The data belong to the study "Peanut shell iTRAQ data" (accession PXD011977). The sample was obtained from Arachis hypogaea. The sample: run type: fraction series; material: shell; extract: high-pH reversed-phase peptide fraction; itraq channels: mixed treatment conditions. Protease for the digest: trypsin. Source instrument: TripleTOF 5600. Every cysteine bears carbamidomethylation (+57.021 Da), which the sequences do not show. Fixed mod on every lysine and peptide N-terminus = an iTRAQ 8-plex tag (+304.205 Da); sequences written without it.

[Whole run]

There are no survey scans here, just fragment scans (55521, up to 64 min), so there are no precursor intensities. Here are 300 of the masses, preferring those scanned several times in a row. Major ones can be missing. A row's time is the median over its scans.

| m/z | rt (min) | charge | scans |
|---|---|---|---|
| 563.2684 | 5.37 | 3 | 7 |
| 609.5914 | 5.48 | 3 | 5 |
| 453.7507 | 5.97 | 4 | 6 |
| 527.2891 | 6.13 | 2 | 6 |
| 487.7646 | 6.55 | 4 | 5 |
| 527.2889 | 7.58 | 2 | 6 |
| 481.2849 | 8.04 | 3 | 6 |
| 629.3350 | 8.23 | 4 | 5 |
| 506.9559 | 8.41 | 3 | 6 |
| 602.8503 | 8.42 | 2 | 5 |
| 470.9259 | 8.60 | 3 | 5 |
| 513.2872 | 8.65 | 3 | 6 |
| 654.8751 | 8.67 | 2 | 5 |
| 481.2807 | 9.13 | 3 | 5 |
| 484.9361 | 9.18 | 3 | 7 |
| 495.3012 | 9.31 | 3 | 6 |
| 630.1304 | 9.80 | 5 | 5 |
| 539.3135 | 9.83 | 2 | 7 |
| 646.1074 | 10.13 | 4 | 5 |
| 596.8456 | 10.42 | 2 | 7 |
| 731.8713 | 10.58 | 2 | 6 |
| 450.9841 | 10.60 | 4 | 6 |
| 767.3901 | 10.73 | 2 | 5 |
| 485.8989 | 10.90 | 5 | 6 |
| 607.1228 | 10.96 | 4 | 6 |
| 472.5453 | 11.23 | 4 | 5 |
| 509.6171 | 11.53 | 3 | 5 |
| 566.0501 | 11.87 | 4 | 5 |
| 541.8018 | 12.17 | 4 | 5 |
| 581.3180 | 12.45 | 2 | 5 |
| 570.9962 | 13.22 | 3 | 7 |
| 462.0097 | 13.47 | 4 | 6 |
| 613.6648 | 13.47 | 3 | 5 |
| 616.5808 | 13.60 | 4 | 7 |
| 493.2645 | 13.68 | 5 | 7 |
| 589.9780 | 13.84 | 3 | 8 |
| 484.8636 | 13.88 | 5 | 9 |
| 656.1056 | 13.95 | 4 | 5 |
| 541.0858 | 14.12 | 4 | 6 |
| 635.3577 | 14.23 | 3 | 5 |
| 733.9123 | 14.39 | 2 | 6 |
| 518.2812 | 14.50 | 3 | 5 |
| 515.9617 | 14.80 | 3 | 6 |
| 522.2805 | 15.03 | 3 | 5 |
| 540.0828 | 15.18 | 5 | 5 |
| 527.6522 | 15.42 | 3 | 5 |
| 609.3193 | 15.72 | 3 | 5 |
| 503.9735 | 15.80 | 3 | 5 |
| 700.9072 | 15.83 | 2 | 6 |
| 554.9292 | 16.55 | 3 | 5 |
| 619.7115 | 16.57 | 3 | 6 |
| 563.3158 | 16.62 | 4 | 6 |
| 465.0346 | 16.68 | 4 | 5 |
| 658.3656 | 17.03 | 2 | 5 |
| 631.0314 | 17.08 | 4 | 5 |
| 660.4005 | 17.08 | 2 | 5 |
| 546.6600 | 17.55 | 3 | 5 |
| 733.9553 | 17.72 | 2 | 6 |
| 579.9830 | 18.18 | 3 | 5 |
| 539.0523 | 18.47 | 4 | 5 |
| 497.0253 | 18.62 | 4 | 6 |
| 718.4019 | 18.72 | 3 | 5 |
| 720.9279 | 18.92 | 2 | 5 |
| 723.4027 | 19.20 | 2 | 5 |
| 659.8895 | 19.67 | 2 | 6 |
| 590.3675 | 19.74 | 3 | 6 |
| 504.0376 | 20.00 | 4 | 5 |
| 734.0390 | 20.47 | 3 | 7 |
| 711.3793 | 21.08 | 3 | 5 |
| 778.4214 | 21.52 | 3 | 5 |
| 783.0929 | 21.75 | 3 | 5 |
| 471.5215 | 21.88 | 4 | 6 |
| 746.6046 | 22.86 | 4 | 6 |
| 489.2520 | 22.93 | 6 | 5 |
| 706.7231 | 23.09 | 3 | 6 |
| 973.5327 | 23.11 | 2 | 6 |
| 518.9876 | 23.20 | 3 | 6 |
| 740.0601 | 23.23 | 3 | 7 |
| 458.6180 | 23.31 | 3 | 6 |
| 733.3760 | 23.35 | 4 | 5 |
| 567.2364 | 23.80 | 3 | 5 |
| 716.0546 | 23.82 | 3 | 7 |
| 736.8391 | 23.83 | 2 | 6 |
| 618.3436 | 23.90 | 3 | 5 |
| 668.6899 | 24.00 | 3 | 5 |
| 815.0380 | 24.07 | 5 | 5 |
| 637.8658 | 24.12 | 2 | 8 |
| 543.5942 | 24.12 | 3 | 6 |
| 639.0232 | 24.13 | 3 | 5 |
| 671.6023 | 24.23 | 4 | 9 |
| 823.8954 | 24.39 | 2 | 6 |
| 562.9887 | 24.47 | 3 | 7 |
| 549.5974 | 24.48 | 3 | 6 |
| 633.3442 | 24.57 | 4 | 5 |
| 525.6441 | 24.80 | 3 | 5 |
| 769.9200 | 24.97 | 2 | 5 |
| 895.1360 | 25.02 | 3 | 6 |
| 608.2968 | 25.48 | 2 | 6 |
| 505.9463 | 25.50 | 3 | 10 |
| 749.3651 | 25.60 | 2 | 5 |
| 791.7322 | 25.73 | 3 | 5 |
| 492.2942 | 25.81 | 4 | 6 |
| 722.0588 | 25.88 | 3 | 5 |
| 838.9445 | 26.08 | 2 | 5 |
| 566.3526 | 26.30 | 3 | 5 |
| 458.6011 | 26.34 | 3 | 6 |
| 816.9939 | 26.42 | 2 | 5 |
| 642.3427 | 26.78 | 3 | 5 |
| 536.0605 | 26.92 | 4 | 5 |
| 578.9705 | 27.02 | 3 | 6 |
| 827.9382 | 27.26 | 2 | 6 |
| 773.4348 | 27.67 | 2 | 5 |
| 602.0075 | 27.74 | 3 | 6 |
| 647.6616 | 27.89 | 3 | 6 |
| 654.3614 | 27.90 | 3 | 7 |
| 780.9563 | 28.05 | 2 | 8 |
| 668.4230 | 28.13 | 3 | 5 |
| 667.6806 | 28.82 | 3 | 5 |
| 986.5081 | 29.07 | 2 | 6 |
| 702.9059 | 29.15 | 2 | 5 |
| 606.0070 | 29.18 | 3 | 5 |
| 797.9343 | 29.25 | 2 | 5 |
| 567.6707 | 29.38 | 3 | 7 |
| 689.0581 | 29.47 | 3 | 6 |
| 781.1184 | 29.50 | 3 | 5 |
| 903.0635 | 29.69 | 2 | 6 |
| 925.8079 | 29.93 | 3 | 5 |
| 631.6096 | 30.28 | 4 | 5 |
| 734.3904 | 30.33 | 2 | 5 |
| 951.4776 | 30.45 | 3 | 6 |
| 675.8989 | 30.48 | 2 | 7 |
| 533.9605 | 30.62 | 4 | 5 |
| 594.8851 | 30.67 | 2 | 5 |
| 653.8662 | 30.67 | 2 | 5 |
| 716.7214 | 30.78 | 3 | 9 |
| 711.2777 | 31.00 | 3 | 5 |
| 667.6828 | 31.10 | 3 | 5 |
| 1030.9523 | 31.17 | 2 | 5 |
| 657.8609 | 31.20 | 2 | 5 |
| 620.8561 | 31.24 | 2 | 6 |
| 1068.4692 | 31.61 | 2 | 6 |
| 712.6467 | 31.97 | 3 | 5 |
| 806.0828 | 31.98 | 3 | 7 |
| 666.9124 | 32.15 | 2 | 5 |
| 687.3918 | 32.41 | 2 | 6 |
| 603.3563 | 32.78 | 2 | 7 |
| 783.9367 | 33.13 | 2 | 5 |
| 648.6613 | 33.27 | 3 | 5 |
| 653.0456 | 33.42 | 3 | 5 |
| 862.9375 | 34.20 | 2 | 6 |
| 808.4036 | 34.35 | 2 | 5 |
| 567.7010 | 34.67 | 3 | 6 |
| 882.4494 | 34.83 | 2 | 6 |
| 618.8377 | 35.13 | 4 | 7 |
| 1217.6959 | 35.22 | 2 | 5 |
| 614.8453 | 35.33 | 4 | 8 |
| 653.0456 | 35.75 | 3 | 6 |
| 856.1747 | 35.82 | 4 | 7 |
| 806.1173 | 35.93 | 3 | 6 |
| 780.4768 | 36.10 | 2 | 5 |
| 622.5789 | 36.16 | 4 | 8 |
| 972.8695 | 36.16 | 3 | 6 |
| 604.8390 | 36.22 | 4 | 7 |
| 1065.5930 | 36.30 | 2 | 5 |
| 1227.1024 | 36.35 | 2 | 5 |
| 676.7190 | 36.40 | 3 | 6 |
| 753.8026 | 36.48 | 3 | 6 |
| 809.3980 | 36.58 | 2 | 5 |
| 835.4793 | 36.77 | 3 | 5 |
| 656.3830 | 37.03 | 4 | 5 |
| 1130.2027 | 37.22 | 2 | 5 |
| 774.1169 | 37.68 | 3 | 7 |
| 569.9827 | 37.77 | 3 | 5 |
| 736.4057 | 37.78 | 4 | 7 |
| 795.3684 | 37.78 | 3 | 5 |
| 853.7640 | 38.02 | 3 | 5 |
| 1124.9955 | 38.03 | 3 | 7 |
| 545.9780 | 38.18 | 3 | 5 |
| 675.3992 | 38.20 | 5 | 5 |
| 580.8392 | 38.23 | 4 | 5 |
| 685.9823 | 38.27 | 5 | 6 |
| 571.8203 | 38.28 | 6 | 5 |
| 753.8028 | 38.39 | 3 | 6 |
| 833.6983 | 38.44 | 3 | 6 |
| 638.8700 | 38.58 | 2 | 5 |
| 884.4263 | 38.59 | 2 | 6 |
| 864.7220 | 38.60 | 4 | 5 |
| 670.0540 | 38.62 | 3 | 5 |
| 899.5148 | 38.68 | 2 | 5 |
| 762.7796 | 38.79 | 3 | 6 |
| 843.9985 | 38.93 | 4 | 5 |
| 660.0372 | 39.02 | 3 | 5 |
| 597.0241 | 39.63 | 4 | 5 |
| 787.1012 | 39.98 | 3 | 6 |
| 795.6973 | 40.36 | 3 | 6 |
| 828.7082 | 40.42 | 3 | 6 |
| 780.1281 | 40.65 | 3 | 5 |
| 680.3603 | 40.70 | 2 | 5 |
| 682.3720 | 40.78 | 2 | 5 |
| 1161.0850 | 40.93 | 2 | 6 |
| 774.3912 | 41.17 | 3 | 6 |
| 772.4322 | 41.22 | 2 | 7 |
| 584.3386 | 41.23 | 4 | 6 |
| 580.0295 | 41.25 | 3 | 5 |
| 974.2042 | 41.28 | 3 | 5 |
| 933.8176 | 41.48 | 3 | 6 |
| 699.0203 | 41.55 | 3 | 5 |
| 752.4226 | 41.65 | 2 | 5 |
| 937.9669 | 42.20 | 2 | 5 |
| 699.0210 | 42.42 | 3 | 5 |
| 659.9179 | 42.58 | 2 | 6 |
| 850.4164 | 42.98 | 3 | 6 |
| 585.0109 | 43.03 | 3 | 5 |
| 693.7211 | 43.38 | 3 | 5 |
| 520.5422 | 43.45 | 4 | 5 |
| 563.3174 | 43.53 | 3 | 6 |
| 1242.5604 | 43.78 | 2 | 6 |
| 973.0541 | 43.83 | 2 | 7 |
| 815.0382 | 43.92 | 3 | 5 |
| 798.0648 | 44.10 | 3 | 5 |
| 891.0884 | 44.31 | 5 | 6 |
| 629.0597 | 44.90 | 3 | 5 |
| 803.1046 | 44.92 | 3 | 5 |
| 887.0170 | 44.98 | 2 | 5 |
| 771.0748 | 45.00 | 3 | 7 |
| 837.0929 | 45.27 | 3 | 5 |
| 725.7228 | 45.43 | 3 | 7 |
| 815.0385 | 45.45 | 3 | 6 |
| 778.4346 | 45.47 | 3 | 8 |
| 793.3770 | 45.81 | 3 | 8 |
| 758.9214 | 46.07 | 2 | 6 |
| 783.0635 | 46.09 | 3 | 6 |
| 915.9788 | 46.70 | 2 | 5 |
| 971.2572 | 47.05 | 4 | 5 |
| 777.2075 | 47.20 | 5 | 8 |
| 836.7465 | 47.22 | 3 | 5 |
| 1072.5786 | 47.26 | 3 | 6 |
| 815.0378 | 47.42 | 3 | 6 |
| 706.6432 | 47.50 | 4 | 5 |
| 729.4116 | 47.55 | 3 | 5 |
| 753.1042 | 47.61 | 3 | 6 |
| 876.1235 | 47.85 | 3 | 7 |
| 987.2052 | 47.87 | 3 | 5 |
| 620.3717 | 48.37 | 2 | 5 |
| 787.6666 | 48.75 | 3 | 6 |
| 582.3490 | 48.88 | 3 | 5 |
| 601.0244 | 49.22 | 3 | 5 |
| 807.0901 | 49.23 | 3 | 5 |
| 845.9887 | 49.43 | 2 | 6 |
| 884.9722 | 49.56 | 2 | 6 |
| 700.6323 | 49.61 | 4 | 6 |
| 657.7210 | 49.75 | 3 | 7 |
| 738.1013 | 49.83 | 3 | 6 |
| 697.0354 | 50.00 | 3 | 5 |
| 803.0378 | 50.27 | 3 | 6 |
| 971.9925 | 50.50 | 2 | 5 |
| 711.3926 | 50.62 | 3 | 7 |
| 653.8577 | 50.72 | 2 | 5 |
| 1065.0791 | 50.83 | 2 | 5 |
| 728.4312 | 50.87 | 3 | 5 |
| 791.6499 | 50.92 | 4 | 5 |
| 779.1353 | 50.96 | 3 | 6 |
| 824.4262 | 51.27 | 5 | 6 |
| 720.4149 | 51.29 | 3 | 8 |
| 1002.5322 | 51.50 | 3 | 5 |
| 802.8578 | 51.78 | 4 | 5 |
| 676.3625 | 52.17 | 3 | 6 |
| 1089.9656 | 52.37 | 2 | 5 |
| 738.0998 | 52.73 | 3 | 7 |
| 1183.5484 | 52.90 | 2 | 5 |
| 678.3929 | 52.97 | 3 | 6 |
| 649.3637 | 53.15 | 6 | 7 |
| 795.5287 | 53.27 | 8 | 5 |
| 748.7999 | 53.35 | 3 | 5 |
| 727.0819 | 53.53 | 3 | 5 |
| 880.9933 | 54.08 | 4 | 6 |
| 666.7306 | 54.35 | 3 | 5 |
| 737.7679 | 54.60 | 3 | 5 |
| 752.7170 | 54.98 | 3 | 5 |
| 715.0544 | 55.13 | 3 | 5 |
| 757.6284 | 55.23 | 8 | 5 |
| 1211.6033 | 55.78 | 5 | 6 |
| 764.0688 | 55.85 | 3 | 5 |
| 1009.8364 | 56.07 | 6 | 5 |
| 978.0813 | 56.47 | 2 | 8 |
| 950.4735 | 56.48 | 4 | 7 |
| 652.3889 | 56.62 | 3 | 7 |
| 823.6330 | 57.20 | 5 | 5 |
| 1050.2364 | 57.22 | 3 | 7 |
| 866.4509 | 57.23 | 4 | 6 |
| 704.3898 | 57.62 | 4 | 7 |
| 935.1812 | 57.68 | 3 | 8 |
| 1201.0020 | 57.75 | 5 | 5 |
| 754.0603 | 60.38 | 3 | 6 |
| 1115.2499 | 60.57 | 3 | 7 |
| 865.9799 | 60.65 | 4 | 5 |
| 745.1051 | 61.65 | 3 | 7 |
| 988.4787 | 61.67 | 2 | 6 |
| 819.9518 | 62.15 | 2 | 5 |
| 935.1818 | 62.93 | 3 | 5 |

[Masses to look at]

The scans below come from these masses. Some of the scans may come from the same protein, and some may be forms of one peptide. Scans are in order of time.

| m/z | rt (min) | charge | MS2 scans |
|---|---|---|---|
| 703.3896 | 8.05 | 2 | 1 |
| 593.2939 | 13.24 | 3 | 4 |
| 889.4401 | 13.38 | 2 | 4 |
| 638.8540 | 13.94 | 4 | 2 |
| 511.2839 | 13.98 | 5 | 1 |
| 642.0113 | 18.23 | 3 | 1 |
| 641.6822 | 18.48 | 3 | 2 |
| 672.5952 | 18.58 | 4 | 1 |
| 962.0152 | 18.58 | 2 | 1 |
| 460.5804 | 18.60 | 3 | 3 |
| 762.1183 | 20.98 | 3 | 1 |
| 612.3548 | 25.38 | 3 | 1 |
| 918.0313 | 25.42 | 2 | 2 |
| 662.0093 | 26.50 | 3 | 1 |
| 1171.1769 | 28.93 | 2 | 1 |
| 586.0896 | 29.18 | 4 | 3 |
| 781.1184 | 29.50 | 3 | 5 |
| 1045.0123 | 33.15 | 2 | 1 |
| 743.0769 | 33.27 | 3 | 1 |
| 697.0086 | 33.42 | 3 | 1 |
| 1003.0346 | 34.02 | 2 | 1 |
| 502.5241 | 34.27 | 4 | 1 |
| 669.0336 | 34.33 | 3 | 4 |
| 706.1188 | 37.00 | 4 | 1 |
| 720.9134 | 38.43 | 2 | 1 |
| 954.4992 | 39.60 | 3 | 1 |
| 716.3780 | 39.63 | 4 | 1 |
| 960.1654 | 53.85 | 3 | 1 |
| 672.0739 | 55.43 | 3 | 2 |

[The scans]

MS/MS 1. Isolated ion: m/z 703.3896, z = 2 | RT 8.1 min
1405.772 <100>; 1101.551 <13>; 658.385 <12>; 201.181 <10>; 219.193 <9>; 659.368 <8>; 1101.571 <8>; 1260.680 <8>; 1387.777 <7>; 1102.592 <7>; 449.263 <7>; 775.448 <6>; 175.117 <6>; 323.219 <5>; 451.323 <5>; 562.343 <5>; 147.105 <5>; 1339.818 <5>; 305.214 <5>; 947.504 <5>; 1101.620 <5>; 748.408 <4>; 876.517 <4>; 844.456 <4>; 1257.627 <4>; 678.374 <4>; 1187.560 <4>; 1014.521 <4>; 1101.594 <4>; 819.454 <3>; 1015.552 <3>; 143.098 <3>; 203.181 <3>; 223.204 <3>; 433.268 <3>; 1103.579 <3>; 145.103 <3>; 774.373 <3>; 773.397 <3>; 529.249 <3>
What each peak is: 175.117 [y1], 773.397 [y8], 1014.521 [y11], 449.263 [b2], 562.343 [b3], 748.408 [b5], 819.454 [b6], 947.504 [b7]
Ranking:
- SGLADAQAAAAR	strong, 90%
Source protein: STI1 domain-containing protein (Ahy_B01g053858, A0A445ASP6)

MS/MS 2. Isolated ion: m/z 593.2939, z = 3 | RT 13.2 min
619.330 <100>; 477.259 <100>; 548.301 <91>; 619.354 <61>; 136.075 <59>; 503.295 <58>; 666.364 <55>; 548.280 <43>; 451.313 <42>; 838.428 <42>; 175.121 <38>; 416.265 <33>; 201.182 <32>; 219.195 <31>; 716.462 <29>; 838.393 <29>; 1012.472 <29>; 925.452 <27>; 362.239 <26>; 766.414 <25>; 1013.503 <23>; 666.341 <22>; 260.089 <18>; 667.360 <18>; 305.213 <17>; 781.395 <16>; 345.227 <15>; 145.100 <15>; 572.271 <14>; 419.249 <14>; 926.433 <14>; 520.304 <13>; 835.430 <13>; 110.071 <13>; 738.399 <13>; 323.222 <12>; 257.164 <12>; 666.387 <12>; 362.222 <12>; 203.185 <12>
What each peak is: 175.121 [y1], 345.227 [y3], 416.265 [y4], 503.295 [y5], 666.364 [y6], 781.395 [y7], 838.393 [y8], 925.452 [y9], 1012.472 [y10], 362.239 [b1], 477.259 [b2], 548.301 [b3], 619.330 [b4], 766.414 [b5], 257.164 [y2-NH3], 835.430 [b6-H2O], 520.304 [a3], 260.089 [SGD internal], 136.075 [imm Y], 305.213 [cleaved tag]
Ranking:
- GN[Deamidated]AAFSSGDYSAAVR	very strong, 99%
Source protein: STI1 domain-containing protein (Ahy_B01g053858, A0A445ASP6)

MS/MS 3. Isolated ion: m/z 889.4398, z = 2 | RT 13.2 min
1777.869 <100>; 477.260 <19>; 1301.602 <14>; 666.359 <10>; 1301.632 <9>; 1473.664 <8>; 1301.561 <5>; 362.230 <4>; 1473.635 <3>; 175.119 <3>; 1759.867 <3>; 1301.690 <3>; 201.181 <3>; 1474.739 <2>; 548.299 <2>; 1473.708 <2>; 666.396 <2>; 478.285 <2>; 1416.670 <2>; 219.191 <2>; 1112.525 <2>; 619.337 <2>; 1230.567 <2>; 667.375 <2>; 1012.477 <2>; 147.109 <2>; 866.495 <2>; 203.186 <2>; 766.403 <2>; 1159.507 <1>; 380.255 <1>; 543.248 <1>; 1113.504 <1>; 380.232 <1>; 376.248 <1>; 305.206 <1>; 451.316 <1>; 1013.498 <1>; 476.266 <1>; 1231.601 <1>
The same neutral mass as scan 2, in a different charge state and at about the same time. Recurring here: that scan's b1, b2, b3, b4, b5, y1, y6 and y10.
What each peak is: 175.119 [y1], 666.359 [y6], 1012.477 [y10], 1230.567 [y12], 1301.602 [y13], 362.230 [b1], 477.260 [b2], 548.299 [b3], 619.337 [b4], 766.403 [b5], 1112.525 [b9], 1777.869 [parent]
Ranking:
- GN[Deamidated]AAFSSGDYSAAVR	very strong, 99%
Source protein: STI1 domain-containing protein (Ahy_B01g053858, A0A445ASP6)

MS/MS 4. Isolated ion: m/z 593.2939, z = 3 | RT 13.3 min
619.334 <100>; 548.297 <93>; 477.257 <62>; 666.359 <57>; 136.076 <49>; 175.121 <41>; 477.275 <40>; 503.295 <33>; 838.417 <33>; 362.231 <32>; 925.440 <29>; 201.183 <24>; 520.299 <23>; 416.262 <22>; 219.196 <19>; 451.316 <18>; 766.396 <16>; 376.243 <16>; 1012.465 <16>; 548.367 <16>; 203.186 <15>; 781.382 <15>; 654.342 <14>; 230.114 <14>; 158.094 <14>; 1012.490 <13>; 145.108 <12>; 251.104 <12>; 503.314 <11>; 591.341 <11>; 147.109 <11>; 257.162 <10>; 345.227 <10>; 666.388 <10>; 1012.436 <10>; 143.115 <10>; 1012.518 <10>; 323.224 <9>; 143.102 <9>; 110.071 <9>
Same precursor as scan 2 and at about the same time. Recurring here: that scan's y1, y3, y4, y5, y6, y7, y9 and y10.
What each peak is: 175.121 [y1], 345.227 [y3], 416.262 [y4], 503.295 [y5], 666.359 [y6], 781.382 [y7], 838.417 [y8], 925.440 [y9], 1012.465 [y10], 362.231 [b1], 477.257 [b2], 548.297 [b3], 619.334 [b4], 766.396 [b5], 158.094 [y1-NH3], 257.162 [y2-NH3], 520.299 [a3], 591.341 [a4], 230.114 [SAA internal], 251.104 [YS internal], 136.076 [imm Y]
Ranking:
- GN[Deamidated]AAFSSGDYSAAVR	very strong, 99%
Source protein: STI1 domain-containing protein (Ahy_B01g053858, A0A445ASP6)

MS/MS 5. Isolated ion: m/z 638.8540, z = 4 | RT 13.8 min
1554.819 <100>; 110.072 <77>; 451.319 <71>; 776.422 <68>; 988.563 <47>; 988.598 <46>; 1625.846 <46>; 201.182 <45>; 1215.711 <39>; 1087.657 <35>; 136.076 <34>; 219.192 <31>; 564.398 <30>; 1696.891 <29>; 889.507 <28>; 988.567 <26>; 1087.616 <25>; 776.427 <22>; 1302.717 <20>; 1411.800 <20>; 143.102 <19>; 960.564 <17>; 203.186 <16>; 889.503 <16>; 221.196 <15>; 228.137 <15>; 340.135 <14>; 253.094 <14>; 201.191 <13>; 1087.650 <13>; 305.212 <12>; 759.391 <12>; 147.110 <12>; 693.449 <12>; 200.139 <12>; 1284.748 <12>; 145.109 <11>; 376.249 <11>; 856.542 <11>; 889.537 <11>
What each peak is: 451.319 [y1], 564.398 [y2], 693.449 [y3], 376.249 [b1], 776.422 [b4], 889.503 [b5], 988.567 [b6], 1087.650 [b7], 1215.711 [b8], 1302.717 [b9], 1554.819 [b11], 1625.846 [b12], 1696.891 [b13], 759.391 [b4-NH3], 253.094 [HD internal], 110.072 [imm H], 136.076 [imm Y], 305.212 [cleaved tag]
Ranking:
- AREDLVVQSHDAAYEIK	very strong, 99%
Source protein: Allene oxide synthase (Ahy_A03g016596, A0A445E3T0)

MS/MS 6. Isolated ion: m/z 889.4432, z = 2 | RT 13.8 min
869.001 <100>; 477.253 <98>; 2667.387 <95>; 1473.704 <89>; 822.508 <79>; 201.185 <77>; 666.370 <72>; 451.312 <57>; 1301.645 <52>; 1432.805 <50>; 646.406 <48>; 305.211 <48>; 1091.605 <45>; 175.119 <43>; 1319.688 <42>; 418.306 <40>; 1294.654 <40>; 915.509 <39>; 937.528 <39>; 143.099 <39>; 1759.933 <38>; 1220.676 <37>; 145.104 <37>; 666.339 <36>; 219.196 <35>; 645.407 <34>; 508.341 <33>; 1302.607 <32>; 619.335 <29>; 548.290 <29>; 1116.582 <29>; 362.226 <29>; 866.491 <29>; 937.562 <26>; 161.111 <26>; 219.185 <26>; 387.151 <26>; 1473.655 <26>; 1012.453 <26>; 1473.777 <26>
Same precursor as scan 3. Recurring here: that scan's b1, b2, b3, b4 and y1.
What each peak is: 175.119 [y1], 666.339 [y6], 1012.453 [y10], 362.226 [b1], 477.253 [b2], 548.290 [b3], 619.335 [b4]
Ranking:
- GN[Deamidated]AAFSSGDYSAAVR	strong, 85%
- none of these	very weak, 15%
Source protein: STI1 domain-containing protein (Ahy_B01g053858, A0A445ASP6)

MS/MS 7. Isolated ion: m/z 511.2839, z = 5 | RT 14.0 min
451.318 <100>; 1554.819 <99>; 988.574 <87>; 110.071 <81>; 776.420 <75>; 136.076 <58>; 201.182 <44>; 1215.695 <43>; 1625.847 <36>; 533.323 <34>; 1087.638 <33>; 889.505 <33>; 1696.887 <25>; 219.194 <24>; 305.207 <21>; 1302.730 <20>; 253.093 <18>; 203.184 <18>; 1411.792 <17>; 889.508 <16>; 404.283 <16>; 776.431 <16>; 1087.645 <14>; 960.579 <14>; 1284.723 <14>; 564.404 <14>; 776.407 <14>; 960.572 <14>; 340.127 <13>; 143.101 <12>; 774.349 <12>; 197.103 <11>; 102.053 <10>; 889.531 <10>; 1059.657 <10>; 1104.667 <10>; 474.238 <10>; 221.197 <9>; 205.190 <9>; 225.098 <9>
Same neutral mass as scan 5, at another charge and at about the same time. Shared peaks include that scan's b7, b8, b9, b11, b12, b13, y1 and y2.
What each peak is: 451.318 [y1], 564.404 [y2], 776.420 [b4], 889.505 [b5], 988.574 [b6], 1087.638 [b7], 1215.695 [b8], 1302.730 [b9], 1554.819 [b11], 1625.847 [b12], 1696.887 [b13], 1284.723 [b9-H2O], 960.579 [a6], 197.103 [SH-CO internal], 225.098 [SH internal], 253.093 [HD internal], 340.127 [SHD internal], 110.071 [imm H], 136.076 [imm Y]
Ranking:
- AREDLVVQSHDAAYEIK	very strong, 99%
Source protein: Allene oxide synthase (Ahy_A03g016596, A0A445E3T0)

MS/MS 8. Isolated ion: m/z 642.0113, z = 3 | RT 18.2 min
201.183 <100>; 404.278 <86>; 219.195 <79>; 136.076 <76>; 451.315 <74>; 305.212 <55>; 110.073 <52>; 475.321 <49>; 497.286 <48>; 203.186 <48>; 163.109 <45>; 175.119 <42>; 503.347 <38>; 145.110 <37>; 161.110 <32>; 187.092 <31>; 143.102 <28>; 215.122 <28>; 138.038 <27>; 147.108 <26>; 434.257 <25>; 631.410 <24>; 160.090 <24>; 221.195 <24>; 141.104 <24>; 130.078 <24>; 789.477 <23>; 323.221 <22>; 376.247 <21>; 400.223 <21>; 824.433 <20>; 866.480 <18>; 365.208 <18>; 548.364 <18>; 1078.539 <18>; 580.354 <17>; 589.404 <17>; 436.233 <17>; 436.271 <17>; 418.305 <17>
What each peak is: 451.315 [y1], 580.354 [y2], 824.433 [y4], 404.278 [b1], 503.347 [b2], 631.410 [b3], 789.477 [b5], 136.076 [imm Y], 305.212 [cleaved tag]
Ranking:
- VVQASFYDEEK isolated at M+1	strong, 90%
Source protein: G-patch domain-containing protein (Ahy_B04g070542, A0A444ZHL7)

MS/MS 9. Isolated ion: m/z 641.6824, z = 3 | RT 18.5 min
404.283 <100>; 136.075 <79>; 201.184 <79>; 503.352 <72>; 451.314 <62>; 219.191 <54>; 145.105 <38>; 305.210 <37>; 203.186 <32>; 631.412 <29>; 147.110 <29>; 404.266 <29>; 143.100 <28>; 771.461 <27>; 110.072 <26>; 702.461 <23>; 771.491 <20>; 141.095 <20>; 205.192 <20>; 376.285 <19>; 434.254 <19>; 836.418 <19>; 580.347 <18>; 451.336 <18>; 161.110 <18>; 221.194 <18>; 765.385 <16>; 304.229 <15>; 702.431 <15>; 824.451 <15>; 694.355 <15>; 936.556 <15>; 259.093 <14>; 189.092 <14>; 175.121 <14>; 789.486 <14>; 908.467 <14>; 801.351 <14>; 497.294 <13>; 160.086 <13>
What each peak is: 451.314 [y1], 824.451 [y4], 404.283 [b1], 503.352 [b2], 631.412 [b3], 702.431 [b4], 789.486 [b5], 936.556 [b6], 771.461 [b5-H2O], 376.285 [a1], 136.075 [imm Y]
Ranking:
- VVQASFYDEEK	very strong, 99%
Source protein: G-patch domain-containing protein (Ahy_B04g070542, A0A444ZHL7)

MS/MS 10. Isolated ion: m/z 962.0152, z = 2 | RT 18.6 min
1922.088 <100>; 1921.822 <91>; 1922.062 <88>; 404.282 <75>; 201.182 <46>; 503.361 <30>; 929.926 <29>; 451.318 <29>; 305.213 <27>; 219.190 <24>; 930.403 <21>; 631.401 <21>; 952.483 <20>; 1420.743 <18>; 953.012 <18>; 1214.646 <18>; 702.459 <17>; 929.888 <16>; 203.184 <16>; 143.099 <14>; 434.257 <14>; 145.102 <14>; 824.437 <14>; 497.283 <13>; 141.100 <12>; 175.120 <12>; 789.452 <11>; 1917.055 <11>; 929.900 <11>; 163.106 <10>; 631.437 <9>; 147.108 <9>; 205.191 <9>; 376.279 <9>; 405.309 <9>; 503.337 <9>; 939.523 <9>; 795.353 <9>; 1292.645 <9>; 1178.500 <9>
Same neutral mass as scan 9, in a different charge state and at about the same time. Recurring here: scan 9's b1, b2, b3, y1 and y4.
What each peak is: 451.318 [y1], 824.437 [y4], 1292.645 [y8], 404.282 [b1], 503.361 [b2], 631.401 [b3], 702.459 [b4], 1214.646 [b8], 953.012 [parent-H2O 2+], 305.213 [cleaved tag]
Ranking:
- VVQASFYDEEK	very strong, 99%
Source protein: G-patch domain-containing protein (Ahy_B04g070542, A0A444ZHL7)

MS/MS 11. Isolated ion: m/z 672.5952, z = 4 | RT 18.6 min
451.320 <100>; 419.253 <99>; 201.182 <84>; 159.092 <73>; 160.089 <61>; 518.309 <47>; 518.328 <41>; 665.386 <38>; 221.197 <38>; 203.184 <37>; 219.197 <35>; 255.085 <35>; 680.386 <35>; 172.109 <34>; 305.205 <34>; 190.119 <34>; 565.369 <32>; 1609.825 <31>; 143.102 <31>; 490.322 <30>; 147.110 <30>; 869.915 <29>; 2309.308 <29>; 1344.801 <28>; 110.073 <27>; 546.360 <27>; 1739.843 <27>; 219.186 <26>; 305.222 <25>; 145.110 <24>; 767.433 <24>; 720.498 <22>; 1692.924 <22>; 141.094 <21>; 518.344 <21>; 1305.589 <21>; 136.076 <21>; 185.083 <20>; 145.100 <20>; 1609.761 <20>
What each peak is: 451.320 [y1], 565.369 [y2], 680.386 [y3], 419.253 [b1], 518.328 [b2], 665.386 [b3], 1609.761 [b11], 869.915 [b12 2+], 490.322 [a2], 159.092 [imm W]
Ranking:
- NVFWSN[Deamidated]GREVDEPTADNK	moderate, 80%
- none of these	very weak, 20%
Source protein: Allene oxide synthase (Ahy_A03g016596, A0A445E3T0), if the peptide is right

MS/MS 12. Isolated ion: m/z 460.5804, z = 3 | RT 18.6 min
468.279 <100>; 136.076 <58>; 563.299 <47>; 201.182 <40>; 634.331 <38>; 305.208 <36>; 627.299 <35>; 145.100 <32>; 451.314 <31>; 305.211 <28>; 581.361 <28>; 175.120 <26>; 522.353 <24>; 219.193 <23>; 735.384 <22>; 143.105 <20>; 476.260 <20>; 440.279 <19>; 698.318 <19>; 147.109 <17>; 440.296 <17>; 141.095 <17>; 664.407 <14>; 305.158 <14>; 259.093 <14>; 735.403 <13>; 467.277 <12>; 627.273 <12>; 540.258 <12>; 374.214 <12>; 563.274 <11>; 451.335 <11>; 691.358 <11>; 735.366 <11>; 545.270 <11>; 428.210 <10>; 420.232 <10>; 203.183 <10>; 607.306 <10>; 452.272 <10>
What each peak is: 175.120 [y1], 540.258 [y4], 627.299 [y5], 698.318 [y6], 468.279 [b1], 581.361 [b2], 305.158 [y2-NH3], 476.260 [y4-CH4SO], 563.299 [y5-CH4SO], 634.331 [y6-CH4SO], 735.384 [y7-CH4SO], 664.407 [b3-H2O], 440.279 [a1], 136.076 [imm Y]
Ranking:
- YLTASAM[Oxidation]FR	very strong, 99%
Source protein: Tubulin beta chain (Ahy_B06g079820, A0A444YG88)

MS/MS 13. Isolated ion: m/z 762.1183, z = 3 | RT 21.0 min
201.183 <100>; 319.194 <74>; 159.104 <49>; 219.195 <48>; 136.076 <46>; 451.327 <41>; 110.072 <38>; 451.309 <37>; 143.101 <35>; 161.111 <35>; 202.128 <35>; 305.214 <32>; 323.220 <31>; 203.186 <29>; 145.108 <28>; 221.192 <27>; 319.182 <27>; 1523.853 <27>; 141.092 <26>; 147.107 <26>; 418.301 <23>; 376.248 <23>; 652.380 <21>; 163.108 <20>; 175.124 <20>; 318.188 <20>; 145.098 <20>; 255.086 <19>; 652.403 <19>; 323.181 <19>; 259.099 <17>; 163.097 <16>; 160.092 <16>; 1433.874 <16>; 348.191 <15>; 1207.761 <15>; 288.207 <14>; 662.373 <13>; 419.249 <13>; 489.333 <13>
What each peak is: 1433.874 [y10], 418.301 [b1], 652.380 [y9-NH3 2+], 110.072 [imm H], 305.214 [cleaved tag]
Ranking:
- LQPHALELLELNASK	weak, 60%
- HRASLDSKAMQK	very weak, 10%
- none of these	very weak, 30%
Source protein: Uncharacterized protein (Ahy_A08g038982, A0A445BV48), if the peptide is right

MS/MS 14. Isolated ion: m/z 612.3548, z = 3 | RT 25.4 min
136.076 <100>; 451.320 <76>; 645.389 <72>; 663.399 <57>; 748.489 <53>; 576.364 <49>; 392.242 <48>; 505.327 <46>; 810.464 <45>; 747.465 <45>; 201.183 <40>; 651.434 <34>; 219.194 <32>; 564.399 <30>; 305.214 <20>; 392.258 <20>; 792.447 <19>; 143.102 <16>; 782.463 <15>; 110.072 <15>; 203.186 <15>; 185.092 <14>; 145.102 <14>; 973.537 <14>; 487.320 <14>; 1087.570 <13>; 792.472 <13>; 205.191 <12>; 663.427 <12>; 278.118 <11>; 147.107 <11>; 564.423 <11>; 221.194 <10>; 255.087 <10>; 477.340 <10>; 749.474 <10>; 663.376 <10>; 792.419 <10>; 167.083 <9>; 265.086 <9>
What each peak is: 451.320 [y1], 564.399 [y2], 651.434 [y3], 748.489 [y4], 392.242 [b1], 505.327 [b2], 576.364 [b3], 663.399 [b4], 810.464 [b5], 973.537 [b6], 1087.570 [b7], 487.320 [b2-H2O], 645.389 [b4-H2O], 792.447 [b5-H2O], 477.340 [a2], 185.092 [PS internal], 136.076 [imm Y], 305.214 [cleaved tag]
Ranking:
- SIASFYNPSLK	very strong, 99%
Source protein: aminocyclopropanecarboxylate oxidase (Ahy_A07g033775, A0A445CAG0)

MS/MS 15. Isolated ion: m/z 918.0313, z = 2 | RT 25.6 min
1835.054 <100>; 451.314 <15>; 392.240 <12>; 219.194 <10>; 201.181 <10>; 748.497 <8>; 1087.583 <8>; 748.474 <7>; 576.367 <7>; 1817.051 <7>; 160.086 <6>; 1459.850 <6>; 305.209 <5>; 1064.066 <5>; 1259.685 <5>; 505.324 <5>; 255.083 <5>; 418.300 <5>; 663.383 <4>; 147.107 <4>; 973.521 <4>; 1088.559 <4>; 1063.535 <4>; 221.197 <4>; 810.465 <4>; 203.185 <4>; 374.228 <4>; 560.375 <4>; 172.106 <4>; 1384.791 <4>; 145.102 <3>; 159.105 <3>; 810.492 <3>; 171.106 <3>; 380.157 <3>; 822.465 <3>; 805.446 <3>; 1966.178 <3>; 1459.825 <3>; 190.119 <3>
Same neutral mass as scan 14, at another charge and at about the same time. Shared peaks include that scan's b2, b3, b4, b5, b6, b7, y1 and y4.
What each peak is: 451.314 [y1], 748.497 [y4], 1259.685 [y8], 392.240 [b1], 505.324 [b2], 576.367 [b3], 663.383 [b4], 810.465 [b5], 973.521 [b6], 1087.583 [b7], 305.209 [cleaved tag]
Ranking:
- SIASFYNPSLK	very strong, 99%
Source protein: aminocyclopropanecarboxylate oxidase (Ahy_A07g033775, A0A445CAG0)

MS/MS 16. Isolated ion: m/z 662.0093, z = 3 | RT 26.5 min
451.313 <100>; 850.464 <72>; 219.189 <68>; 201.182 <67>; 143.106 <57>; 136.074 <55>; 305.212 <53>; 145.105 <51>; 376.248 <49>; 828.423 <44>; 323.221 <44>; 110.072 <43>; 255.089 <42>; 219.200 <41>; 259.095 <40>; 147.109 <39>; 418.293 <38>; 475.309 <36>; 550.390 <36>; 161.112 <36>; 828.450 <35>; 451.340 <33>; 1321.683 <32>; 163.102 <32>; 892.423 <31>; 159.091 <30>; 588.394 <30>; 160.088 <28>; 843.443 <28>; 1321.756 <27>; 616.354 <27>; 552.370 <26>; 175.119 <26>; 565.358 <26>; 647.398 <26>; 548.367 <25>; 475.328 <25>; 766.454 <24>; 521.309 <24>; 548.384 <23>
What each peak is: 175.119 [y1], 892.423 [y8], 376.248 [b1], 475.309 [b2], 588.394 [b3], 850.464 [b5], 828.423 [y8-CH4SO], 305.212 [cleaved tag]
Ranking:
- AVLM[Oxidation]DLEPGTM[Oxidation]DSIR	weak, 55%
- AVLM[Oxidation]DLEPGTM[Oxidation]DSLR	very weak, 30%
Source protein: Tubulin beta chain (Ahy_B06g079820, A0A444YG88)

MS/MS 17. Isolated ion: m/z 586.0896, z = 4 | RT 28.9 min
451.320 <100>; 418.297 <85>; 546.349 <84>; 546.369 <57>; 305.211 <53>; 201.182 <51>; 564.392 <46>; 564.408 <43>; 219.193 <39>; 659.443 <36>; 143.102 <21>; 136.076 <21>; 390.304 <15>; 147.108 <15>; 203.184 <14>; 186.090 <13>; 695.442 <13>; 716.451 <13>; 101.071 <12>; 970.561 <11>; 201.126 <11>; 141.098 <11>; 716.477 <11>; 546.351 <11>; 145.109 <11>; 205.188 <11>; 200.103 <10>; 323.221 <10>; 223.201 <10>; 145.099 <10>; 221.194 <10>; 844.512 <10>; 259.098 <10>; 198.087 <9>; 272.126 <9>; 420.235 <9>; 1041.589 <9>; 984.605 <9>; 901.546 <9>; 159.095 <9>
What each peak is: 451.320 [y1], 564.408 [y2], 695.442 [y3], 418.297 [b1], 546.351 [b2], 659.443 [b3], 716.451 [b4], 844.512 [b5], 901.546 [b6], 970.561 [b7-H2O], 1041.589 [b8-H2O], 390.304 [a1], 101.071 [imm Q], 305.211 [cleaved tag]
Ranking:
- IQLGQGSAAQVTSTMLK	very strong, 99%
Source protein: Mitochondrial dicarboxylate/tricarboxylate transporter DTC (Ahy_B10g106520, A0A444XBQ4)

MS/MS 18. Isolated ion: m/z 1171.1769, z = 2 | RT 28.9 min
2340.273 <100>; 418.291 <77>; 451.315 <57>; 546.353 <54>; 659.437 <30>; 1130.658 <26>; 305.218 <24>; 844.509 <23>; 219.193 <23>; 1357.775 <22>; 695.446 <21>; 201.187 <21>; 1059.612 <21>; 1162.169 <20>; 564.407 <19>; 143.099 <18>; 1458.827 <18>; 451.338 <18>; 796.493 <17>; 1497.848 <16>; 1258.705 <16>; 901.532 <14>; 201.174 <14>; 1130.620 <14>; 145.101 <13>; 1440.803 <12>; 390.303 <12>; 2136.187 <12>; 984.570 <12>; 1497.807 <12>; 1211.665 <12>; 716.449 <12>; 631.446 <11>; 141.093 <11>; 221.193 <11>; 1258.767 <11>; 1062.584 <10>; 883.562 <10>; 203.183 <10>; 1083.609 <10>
Same neutral mass as scan 17, at another charge and at about the same time. Recurring here: that scan's b2, b3, b4, b5, b6, y1, y2 and y3.
What each peak is: 451.315 [y1], 564.407 [y2], 695.446 [y3], 796.493 [y4], 984.570 [y6], 1440.803 [y11], 1497.807 [y12], 418.291 [b1], 546.353 [b2], 659.437 [b3], 716.449 [b4], 844.509 [b5], 901.532 [b6], 1059.612 [b8], 1130.658 [b9], 1258.705 [b10], 1357.775 [b11], 1458.827 [b12], 390.303 [a1], 631.446 [a3], 1162.169 [parent-H2O 2+]
Ranking:
- IQLGQGSAAQVTSTMLK	very strong, 99%
Source protein: Mitochondrial dicarboxylate/tricarboxylate transporter DTC (Ahy_B10g106520, A0A444XBQ4)

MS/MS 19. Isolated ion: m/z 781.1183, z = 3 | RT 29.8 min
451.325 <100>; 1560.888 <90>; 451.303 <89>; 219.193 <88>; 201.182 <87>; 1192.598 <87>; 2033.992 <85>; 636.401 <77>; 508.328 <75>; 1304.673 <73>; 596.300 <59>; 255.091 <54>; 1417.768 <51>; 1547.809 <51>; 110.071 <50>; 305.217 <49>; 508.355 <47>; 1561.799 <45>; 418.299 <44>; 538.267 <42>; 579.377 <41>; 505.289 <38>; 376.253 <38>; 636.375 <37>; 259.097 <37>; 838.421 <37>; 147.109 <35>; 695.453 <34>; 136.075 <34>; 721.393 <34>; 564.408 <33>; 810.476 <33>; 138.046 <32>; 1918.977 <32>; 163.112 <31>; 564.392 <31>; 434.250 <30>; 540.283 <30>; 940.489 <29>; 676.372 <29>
Same neutral mass as scan 17, in a different charge state. Recurring here: that scan's b1, y1, y2 and y3.
What each peak is: 451.325 [y1], 564.408 [y2], 695.453 [y3], 418.299 [b1]
Ranking:
- IQLGQGSAAQVTSTMLK	strong, 90%
Source protein: Mitochondrial dicarboxylate/tricarboxylate transporter DTC (Ahy_B10g106520, A0A444XBQ4)
Likely also present: EIETYHNLLEGGQEDFESSGAGK/4 at m/z 780.39, with 579.377 [y3], 636.401 [y4], 940.489 [b5], 1304.673 [b8], 1417.768 [b9]

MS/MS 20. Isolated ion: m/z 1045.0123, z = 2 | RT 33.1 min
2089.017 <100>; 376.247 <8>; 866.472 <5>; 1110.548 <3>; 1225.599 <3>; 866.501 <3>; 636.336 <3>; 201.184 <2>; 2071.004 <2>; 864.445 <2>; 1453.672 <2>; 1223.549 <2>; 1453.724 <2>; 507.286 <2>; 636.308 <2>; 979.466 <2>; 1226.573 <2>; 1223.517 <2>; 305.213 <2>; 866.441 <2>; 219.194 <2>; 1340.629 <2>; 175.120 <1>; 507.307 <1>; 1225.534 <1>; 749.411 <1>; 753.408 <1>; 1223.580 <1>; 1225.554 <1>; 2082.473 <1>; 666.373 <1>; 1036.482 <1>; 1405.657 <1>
What each peak is: 175.120 [y1], 866.472 [y7], 1110.548 [y9], 1225.554 [y10], 1453.672 [y12], 376.247 [b1], 507.286 [b2], 636.336 [b3], 749.411 [b4], 864.445 [b5], 979.466 [b6], 1223.549 [b8], 1405.657 [b10-H2O], 1036.482 [parent-NH3 2+], 305.213 [cleaved tag]
Ranking:
- AMELDDEDISYLTNR	very strong, 99%
Source protein: STI1 domain-containing protein (Ahy_B01g053858, A0A445ASP6)

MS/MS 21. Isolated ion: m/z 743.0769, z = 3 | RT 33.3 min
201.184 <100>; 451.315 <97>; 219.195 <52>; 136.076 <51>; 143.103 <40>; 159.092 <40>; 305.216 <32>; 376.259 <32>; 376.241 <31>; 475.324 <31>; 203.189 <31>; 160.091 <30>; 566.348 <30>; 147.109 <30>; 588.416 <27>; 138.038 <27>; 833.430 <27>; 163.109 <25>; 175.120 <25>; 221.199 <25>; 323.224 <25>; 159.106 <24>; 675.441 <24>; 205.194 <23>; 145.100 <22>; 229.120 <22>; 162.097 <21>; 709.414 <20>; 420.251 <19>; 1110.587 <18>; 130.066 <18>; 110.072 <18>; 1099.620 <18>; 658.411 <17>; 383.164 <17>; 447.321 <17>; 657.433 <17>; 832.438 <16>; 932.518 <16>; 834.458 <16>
What each peak is: 451.315 [y1], 566.348 [y2], 1110.587 [y7], 475.324 [b2], 675.441 [b4], 657.433 [b4-H2O], 1099.620 [b8-H2O], 447.321 [a2], 159.092 [imm W], 305.216 [cleaved tag]
Ranking:
- AVISLQSNPGWGFDK	strong, 90%
Source protein: ENTH domain-containing protein (Ahy_A04g021558, A0A445DKQ0)

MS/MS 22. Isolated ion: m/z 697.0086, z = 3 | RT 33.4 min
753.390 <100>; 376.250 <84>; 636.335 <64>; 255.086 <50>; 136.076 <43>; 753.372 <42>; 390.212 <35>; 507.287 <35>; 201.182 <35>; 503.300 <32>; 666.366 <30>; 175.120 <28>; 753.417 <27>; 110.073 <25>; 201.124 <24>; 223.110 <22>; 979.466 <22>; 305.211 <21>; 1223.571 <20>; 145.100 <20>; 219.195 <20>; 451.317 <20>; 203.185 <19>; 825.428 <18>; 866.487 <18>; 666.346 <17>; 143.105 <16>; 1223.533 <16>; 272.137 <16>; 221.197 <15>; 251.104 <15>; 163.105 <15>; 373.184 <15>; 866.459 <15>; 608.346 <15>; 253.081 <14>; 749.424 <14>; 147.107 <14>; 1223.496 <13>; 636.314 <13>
The same neutral mass as scan 20, in a different charge state and at about the same time. Shared peaks include that scan's b1, b2, b3, b4, b6, b8, y1 and y7.
What each peak is: 175.120 [y1], 390.212 [y3], 503.300 [y4], 666.366 [y5], 753.390 [y6], 866.487 [y7], 376.250 [b1], 507.287 [b2], 636.335 [b3], 749.424 [b4], 979.466 [b6], 1223.533 [b8], 272.137 [y2-NH3], 373.184 [y3-NH3], 608.346 [a3], 201.124 [IS internal], 223.110 [SY-CO internal], 251.104 [SY internal], 136.076 [imm Y]
Ranking:
- AMELDDEDISYLTNR	very strong, 99%
Source protein: STI1 domain-containing protein (Ahy_B01g053858, A0A445ASP6)

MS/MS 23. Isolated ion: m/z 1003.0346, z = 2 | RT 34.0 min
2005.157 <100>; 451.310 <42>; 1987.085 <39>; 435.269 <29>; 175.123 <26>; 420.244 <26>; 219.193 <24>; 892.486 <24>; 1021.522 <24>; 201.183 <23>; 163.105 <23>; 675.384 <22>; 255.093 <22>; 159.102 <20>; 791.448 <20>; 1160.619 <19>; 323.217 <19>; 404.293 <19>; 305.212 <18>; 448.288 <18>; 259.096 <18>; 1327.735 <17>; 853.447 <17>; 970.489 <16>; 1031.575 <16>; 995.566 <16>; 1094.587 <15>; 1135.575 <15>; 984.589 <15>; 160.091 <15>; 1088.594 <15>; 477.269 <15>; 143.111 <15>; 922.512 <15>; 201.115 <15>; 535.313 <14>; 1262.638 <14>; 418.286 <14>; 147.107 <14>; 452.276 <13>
What each peak is: 451.310 [y1], 535.313 [b2], 892.486 [b5], 1021.522 [b6], 305.212 [cleaved tag]
Ranking:
- VMDEIEIEYAGK	strong, 90%
Source protein: Thioredoxin domain-containing protein (Ahy_B10g103343, A0A444X3Q7)

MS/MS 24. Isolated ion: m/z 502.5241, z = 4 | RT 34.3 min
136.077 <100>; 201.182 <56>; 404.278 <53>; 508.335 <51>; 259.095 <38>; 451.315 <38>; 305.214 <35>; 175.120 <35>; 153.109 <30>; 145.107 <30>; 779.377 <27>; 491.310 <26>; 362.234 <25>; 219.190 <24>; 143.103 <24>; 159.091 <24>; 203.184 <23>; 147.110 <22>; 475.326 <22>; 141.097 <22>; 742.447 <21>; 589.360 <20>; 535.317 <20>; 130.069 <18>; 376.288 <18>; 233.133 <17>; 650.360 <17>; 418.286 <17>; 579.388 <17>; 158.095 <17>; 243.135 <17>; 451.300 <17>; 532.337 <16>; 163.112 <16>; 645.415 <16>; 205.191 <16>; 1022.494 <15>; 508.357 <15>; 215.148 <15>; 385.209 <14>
What each peak is: 451.315 [y1], 508.335 [y2], 579.388 [y3], 742.447 [y4], 404.278 [b1], 535.317 [b2], 650.360 [b3], 779.377 [b4], 491.310 [y2-NH3], 376.288 [a1], 136.077 [imm Y]
Ranking:
- VMDEIEIEYAGK isolated at M+2	very strong, 99%
Source protein: Thioredoxin domain-containing protein (Ahy_B10g103343, A0A444X3Q7)

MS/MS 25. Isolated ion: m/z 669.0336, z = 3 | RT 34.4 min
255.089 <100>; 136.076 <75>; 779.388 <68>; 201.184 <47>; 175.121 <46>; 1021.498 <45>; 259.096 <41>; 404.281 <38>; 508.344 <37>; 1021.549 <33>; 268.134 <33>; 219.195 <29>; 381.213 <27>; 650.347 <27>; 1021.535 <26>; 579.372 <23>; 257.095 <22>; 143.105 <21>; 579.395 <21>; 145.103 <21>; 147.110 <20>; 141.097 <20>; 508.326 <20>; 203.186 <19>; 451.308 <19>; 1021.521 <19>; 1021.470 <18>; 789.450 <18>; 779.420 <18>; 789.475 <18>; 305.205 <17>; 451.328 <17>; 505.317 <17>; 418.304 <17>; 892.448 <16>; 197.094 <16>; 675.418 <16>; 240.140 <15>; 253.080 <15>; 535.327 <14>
What each peak is: 508.344 [y2], 579.372 [y3], 404.281 [b1], 535.327 [b2], 650.347 [b3], 779.388 [b4], 1021.521 [b6], 136.076 [imm Y]
Ranking:
- VMDEIEIEYAGK	very strong, 99%
Source protein: Thioredoxin domain-containing protein (Ahy_B10g103343, A0A444X3Q7)

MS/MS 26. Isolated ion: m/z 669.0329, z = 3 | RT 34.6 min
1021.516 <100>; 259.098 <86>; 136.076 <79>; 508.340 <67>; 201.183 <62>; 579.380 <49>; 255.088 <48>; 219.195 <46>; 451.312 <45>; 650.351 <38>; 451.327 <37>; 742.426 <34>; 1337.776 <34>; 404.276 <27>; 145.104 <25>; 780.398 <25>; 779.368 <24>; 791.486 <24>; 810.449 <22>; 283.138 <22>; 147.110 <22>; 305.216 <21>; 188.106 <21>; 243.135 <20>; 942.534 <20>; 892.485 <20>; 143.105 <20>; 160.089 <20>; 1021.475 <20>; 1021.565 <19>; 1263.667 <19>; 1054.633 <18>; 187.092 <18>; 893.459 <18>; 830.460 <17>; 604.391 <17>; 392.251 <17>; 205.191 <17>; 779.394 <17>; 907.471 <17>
The same precursor as scan 25 and at about the same time. Recurring here: that scan's b1, b3, b4, b6, y2 and y3.
What each peak is: 451.312 [y1], 508.340 [y2], 579.380 [y3], 742.426 [y4], 404.276 [b1], 650.351 [b3], 779.394 [b4], 892.485 [b5], 1021.516 [b6], 1263.667 [b8], 136.076 [imm Y], 305.216 [cleaved tag]
Ranking:
- VMDEIEIEYAGK	very strong, 99%
Source protein: Thioredoxin domain-containing protein (Ahy_B10g103343, A0A444X3Q7)

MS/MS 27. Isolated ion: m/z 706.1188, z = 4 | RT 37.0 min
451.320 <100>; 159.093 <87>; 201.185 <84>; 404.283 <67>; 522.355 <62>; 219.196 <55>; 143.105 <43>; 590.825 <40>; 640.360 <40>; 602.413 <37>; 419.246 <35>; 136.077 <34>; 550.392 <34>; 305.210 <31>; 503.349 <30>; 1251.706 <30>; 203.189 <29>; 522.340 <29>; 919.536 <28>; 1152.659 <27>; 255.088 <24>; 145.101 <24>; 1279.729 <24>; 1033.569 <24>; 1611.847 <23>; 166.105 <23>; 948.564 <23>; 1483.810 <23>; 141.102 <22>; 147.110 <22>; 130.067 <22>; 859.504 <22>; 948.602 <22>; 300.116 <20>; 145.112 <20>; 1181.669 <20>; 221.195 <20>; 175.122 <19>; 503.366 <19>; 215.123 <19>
What each peak is: 451.320 [y1], 522.355 [y2], 404.283 [b1], 919.536 [b5], 1033.569 [b6], 590.825 [b7 2+], 1279.729 [b8], 640.360 [b8 2+], 1483.810 [b10], 1611.847 [b11], 159.093 [imm W]
Ranking:
- VFRPDNFVFGQSGAGN[Deamidated]N[Deamidated]WAK	very weak, 35%
- VFRPDNFVFGQSGAGN[Deamidated]NWAK isolated at M+1	very weak, 20%
- VFRPDNFVFGQSGAGNN[Deamidated]WAK isolated at M+1	very weak, 15%
- VFRPDNFVFGQ[Deamidated]SGAGN[Deamidated]NWAK	very weak, 10%
- none of these	very weak, 20%
Source protein: Tubulin beta chain (Ahy_B06g079820, A0A444YG88), if the peptide is right

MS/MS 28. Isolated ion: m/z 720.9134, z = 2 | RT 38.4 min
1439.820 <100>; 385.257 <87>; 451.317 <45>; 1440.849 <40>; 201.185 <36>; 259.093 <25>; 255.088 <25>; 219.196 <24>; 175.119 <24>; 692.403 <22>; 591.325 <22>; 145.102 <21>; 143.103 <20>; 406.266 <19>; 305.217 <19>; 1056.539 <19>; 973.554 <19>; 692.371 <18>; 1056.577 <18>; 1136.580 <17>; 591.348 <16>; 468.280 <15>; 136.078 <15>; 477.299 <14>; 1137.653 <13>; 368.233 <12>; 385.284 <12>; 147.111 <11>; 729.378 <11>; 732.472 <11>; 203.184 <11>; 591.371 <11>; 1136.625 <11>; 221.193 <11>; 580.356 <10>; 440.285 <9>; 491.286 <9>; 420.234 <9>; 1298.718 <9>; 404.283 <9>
What each peak is: 175.119 [y1], 385.257 [y3], 973.554 [y8], 468.280 [b1], 729.378 [b3], 1056.577 [b6], 368.233 [y3-NH3], 1136.580 [b7-NH3], 440.285 [a1], 136.078 [imm Y]
Ranking:
- YFNVIDPLR	weak, 40%
- none of these	weak, 60%
Source protein: Polymerase nucleotidyl transferase domain-containing protein (Ahy_B02g057545, A0A445AC20), if the peptide is right

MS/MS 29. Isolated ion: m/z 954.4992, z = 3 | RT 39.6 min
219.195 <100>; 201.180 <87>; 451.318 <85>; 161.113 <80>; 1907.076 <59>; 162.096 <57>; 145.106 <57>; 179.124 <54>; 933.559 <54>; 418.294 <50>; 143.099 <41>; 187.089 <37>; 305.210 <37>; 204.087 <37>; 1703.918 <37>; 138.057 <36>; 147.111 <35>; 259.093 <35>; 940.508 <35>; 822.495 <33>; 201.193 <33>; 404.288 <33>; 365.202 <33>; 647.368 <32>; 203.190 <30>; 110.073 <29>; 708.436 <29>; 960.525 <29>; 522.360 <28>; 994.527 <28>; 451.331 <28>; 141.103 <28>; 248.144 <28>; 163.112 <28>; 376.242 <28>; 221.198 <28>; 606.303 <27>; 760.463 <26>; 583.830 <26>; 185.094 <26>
What each peak is: 451.318 [y1], 522.360 [y2], 708.436 [y3], 994.527 [y6], 418.294 [b1], 933.559 [b5], 647.368 [b8 2+]
Ranking:
- IFRPDNFVFGQNGAGNN[Deamidated]WAK	weak, 40%
- IFRPDNFVFGQNGAGN[Deamidated]NWAK	very weak, 30%
- IFRPDNFVFGQN[Deamidated]GAGNNWAK	very weak, 10%
- none of these	very weak, 20%
Source protein: a variant or close relative of Tubulin beta chain (Ahy_B06g079820, A0A444YG88), if the peptide is right

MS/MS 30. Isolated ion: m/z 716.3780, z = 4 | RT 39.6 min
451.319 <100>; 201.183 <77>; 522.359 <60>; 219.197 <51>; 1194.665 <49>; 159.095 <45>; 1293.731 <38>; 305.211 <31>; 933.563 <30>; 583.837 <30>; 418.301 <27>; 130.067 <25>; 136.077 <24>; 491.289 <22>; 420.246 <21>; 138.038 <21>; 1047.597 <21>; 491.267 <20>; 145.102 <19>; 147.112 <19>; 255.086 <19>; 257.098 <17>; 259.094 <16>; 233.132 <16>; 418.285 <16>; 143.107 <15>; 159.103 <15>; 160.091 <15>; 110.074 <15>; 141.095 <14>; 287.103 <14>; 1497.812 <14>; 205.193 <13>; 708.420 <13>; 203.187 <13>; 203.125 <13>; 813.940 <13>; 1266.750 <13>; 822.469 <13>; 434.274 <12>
What each peak is: 451.319 [y1], 522.359 [y2], 822.469 [y4], 418.301 [b1], 933.563 [b5], 1047.597 [b6], 1194.665 [b7], 1293.731 [b8], 1497.812 [b10], 813.940 [b11 2+], 159.095 [imm W]
Ranking:
- IFRPDNFVFGQ[Deamidated]N[Deamidated]GAGNNWAK	weak, 40%
- IFRPDNFVFGQN[Deamidated]GAGN[Deamidated]NWAK	very weak, 25%
- IFRPDNFVFGQ[Deamidated]NGAGN[Deamidated]NWAK	very weak, 10%
- IFRPDNFVFGQ[Deamidated]NGAGNNWAK isolated at M+1	very weak, 10%
- none of these	very weak, 15%
Source protein: a variant or close relative of Tubulin beta chain (Ahy_B06g079820, A0A444YG88)

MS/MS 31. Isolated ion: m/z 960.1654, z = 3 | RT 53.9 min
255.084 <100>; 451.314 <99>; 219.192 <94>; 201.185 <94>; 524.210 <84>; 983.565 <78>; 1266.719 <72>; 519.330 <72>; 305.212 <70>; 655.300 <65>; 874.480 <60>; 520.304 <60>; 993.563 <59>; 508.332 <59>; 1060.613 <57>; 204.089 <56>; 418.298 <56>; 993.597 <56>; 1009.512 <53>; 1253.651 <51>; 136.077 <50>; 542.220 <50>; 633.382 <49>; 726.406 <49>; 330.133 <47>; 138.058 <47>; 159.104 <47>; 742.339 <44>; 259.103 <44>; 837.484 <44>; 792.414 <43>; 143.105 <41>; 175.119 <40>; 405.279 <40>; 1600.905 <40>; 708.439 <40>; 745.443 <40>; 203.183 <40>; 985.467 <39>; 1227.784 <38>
What each peak is: 451.314 [y1], 418.298 [b1], 305.212 [cleaved tag]
Ranking:
- ILGSHDRDQSVDRADLDDDK	very weak, 20%
- AM[Oxidation]ALNMGMLASYDQSVEFFK isolated at M+1	very weak, 15%
- AMALNM[Oxidation]GMLASYDQSVEFFK isolated at M+1	very weak, 10%
- none of these	weak, 55%

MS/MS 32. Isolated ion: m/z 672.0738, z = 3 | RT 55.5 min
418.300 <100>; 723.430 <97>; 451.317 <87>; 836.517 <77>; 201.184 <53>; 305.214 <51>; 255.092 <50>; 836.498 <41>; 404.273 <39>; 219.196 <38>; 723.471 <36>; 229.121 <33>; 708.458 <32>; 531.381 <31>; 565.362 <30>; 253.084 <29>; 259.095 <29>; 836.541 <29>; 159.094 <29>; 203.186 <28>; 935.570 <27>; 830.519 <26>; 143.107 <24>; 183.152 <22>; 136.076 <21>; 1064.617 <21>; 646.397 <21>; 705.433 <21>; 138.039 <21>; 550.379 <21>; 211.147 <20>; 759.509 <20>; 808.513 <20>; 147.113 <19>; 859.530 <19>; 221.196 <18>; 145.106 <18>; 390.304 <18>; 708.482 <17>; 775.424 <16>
What each peak is: 451.317 [y1], 708.458 [y3], 418.300 [b1], 531.381 [b2], 935.570 [b5], 1064.617 [b6], 390.304 [a1], 136.076 [imm Y]
Ranking:
- LLYQLEELTRK	weak, 55%
- none of these	weak, 45%
Source protein: Uncharacterized protein (Ahy_A08g038982, A0A445BV48), if the peptide is right

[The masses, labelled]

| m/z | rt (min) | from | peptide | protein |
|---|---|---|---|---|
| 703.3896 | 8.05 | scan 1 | SGLADAQAAAAR | STI1 domain-containing protein (A0A445ASP6) |
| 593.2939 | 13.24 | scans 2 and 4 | GN[Deamidated]AAFSSGDYSAAVR | STI1 domain-containing protein (A0A445ASP6) |
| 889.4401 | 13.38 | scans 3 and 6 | GN[Deamidated]AAFSSGDYSAAVR | STI1 domain-containing protein (A0A445ASP6) |
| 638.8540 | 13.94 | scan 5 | AREDLVVQSHDAAYEIK | Allene oxide synthase (A0A445E3T0) |
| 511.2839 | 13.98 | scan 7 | AREDLVVQSHDAAYEIK | Allene oxide synthase (A0A445E3T0) |
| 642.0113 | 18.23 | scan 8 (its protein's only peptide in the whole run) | VVQASFYDEEK isolated at M+1 | G-patch domain-containing protein (A0A444ZHL7) (rests on one peptide) |
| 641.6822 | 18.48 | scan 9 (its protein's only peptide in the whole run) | VVQASFYDEEK | G-patch domain-containing protein (A0A444ZHL7) (rests on one peptide) |
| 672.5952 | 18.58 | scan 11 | NVFWSN[Deamidated]GREVDEPTADNK (uncertain) | Allene oxide synthase (A0A445E3T0), if the peptide is right |
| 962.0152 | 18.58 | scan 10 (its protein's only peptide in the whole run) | VVQASFYDEEK | G-patch domain-containing protein (A0A444ZHL7) (rests on one peptide) |
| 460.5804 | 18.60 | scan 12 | YLTASAM[Oxidation]FR | Tubulin beta chain (A0A444YG88) |
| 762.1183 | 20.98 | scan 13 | LQPHALELLELNASK (uncertain) | Uncharacterized protein (A0A445BV48), if the peptide is right |
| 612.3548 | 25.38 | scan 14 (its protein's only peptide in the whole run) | SIASFYNPSLK | aminocyclopropanecarboxylate oxidase (A0A445CAG0) (rests on one peptide) |
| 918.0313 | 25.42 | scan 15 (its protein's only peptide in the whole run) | SIASFYNPSLK | aminocyclopropanecarboxylate oxidase (A0A445CAG0) (rests on one peptide) |
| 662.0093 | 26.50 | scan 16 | AVLM[Oxidation]DLEPGTM[Oxidation]DSIR (I or L uncertain) | Tubulin beta chain (A0A444YG88) |
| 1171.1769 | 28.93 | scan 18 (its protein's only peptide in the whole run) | IQLGQGSAAQVTSTMLK | Mitochondrial dicarboxylate/tricarboxylate transporter DTC (A0A444XBQ4) (rests on one peptide) |
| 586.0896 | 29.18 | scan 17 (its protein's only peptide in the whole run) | IQLGQGSAAQVTSTMLK | Mitochondrial dicarboxylate/tricarboxylate transporter DTC (A0A444XBQ4) (rests on one peptide) |
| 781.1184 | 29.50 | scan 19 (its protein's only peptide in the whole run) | IQLGQGSAAQVTSTMLK | Mitochondrial dicarboxylate/tricarboxylate transporter DTC (A0A444XBQ4) (rests on one peptide) |
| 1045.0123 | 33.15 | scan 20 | AMELDDEDISYLTNR | STI1 domain-containing protein (A0A445ASP6) |
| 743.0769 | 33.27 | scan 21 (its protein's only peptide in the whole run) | AVISLQSNPGWGFDK | ENTH domain-containing protein (A0A445DKQ0) (rests on one peptide) |
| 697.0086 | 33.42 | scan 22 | AMELDDEDISYLTNR | STI1 domain-containing protein (A0A445ASP6) |
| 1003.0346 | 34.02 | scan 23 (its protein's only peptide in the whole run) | VMDEIEIEYAGK | Thioredoxin domain-containing protein (A0A444X3Q7) (rests on one peptide) |
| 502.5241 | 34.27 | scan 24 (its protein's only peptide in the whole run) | VMDEIEIEYAGK isolated at M+2 | Thioredoxin domain-containing protein (A0A444X3Q7) (rests on one peptide) |
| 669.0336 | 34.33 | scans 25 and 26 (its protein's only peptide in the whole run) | VMDEIEIEYAGK | Thioredoxin domain-containing protein (A0A444X3Q7) (rests on one peptide) |
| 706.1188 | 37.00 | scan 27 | VFRPDNFVFGQSGAGN[Deamidated]N[Deamidated]WAK (only a guess) | Tubulin beta chain (A0A444YG88), if the peptide is right |
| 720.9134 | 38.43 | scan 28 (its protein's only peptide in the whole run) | YFNVIDPLR (only a guess) | Polymerase nucleotidyl transferase domain-containing protein (A0A445AC20), if the peptide is right (rests on one peptide) |
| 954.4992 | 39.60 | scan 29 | IFRPDNFVFGQNGAGNN[Deamidated]WAK (only a guess) | a variant or close relative of Tubulin beta chain (A0A444YG88), if the peptide is right |
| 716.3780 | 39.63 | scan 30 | IFRPDNFVFGQ[Deamidated]N[Deamidated]GAGNNWAK (modification uncertain) | a variant or close relative of Tubulin beta chain (A0A444YG88) |
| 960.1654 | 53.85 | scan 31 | ILGSHDRDQSVDRADLDDDK (only a guess) | - |
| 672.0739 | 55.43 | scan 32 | LLYQLEELTRK (uncertain) | Uncharacterized protein (A0A445BV48), if the peptide is right |

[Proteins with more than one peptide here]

- Scans 1, 2, 3, 4, 6, 20 and 22: 3 peptides of STI1 domain-containing protein (Ahy_B01g053858, A0A445ASP6). These scans cover residues 9-23, 108-119 and 283-297 of its 585 residues.
- Scans 12, 16 and 30: 3 peptides of Tubulin beta chain (Ahy_B06g079820, A0A444YG88) or of its close relatives. Scans 27 and 29 may belong here too.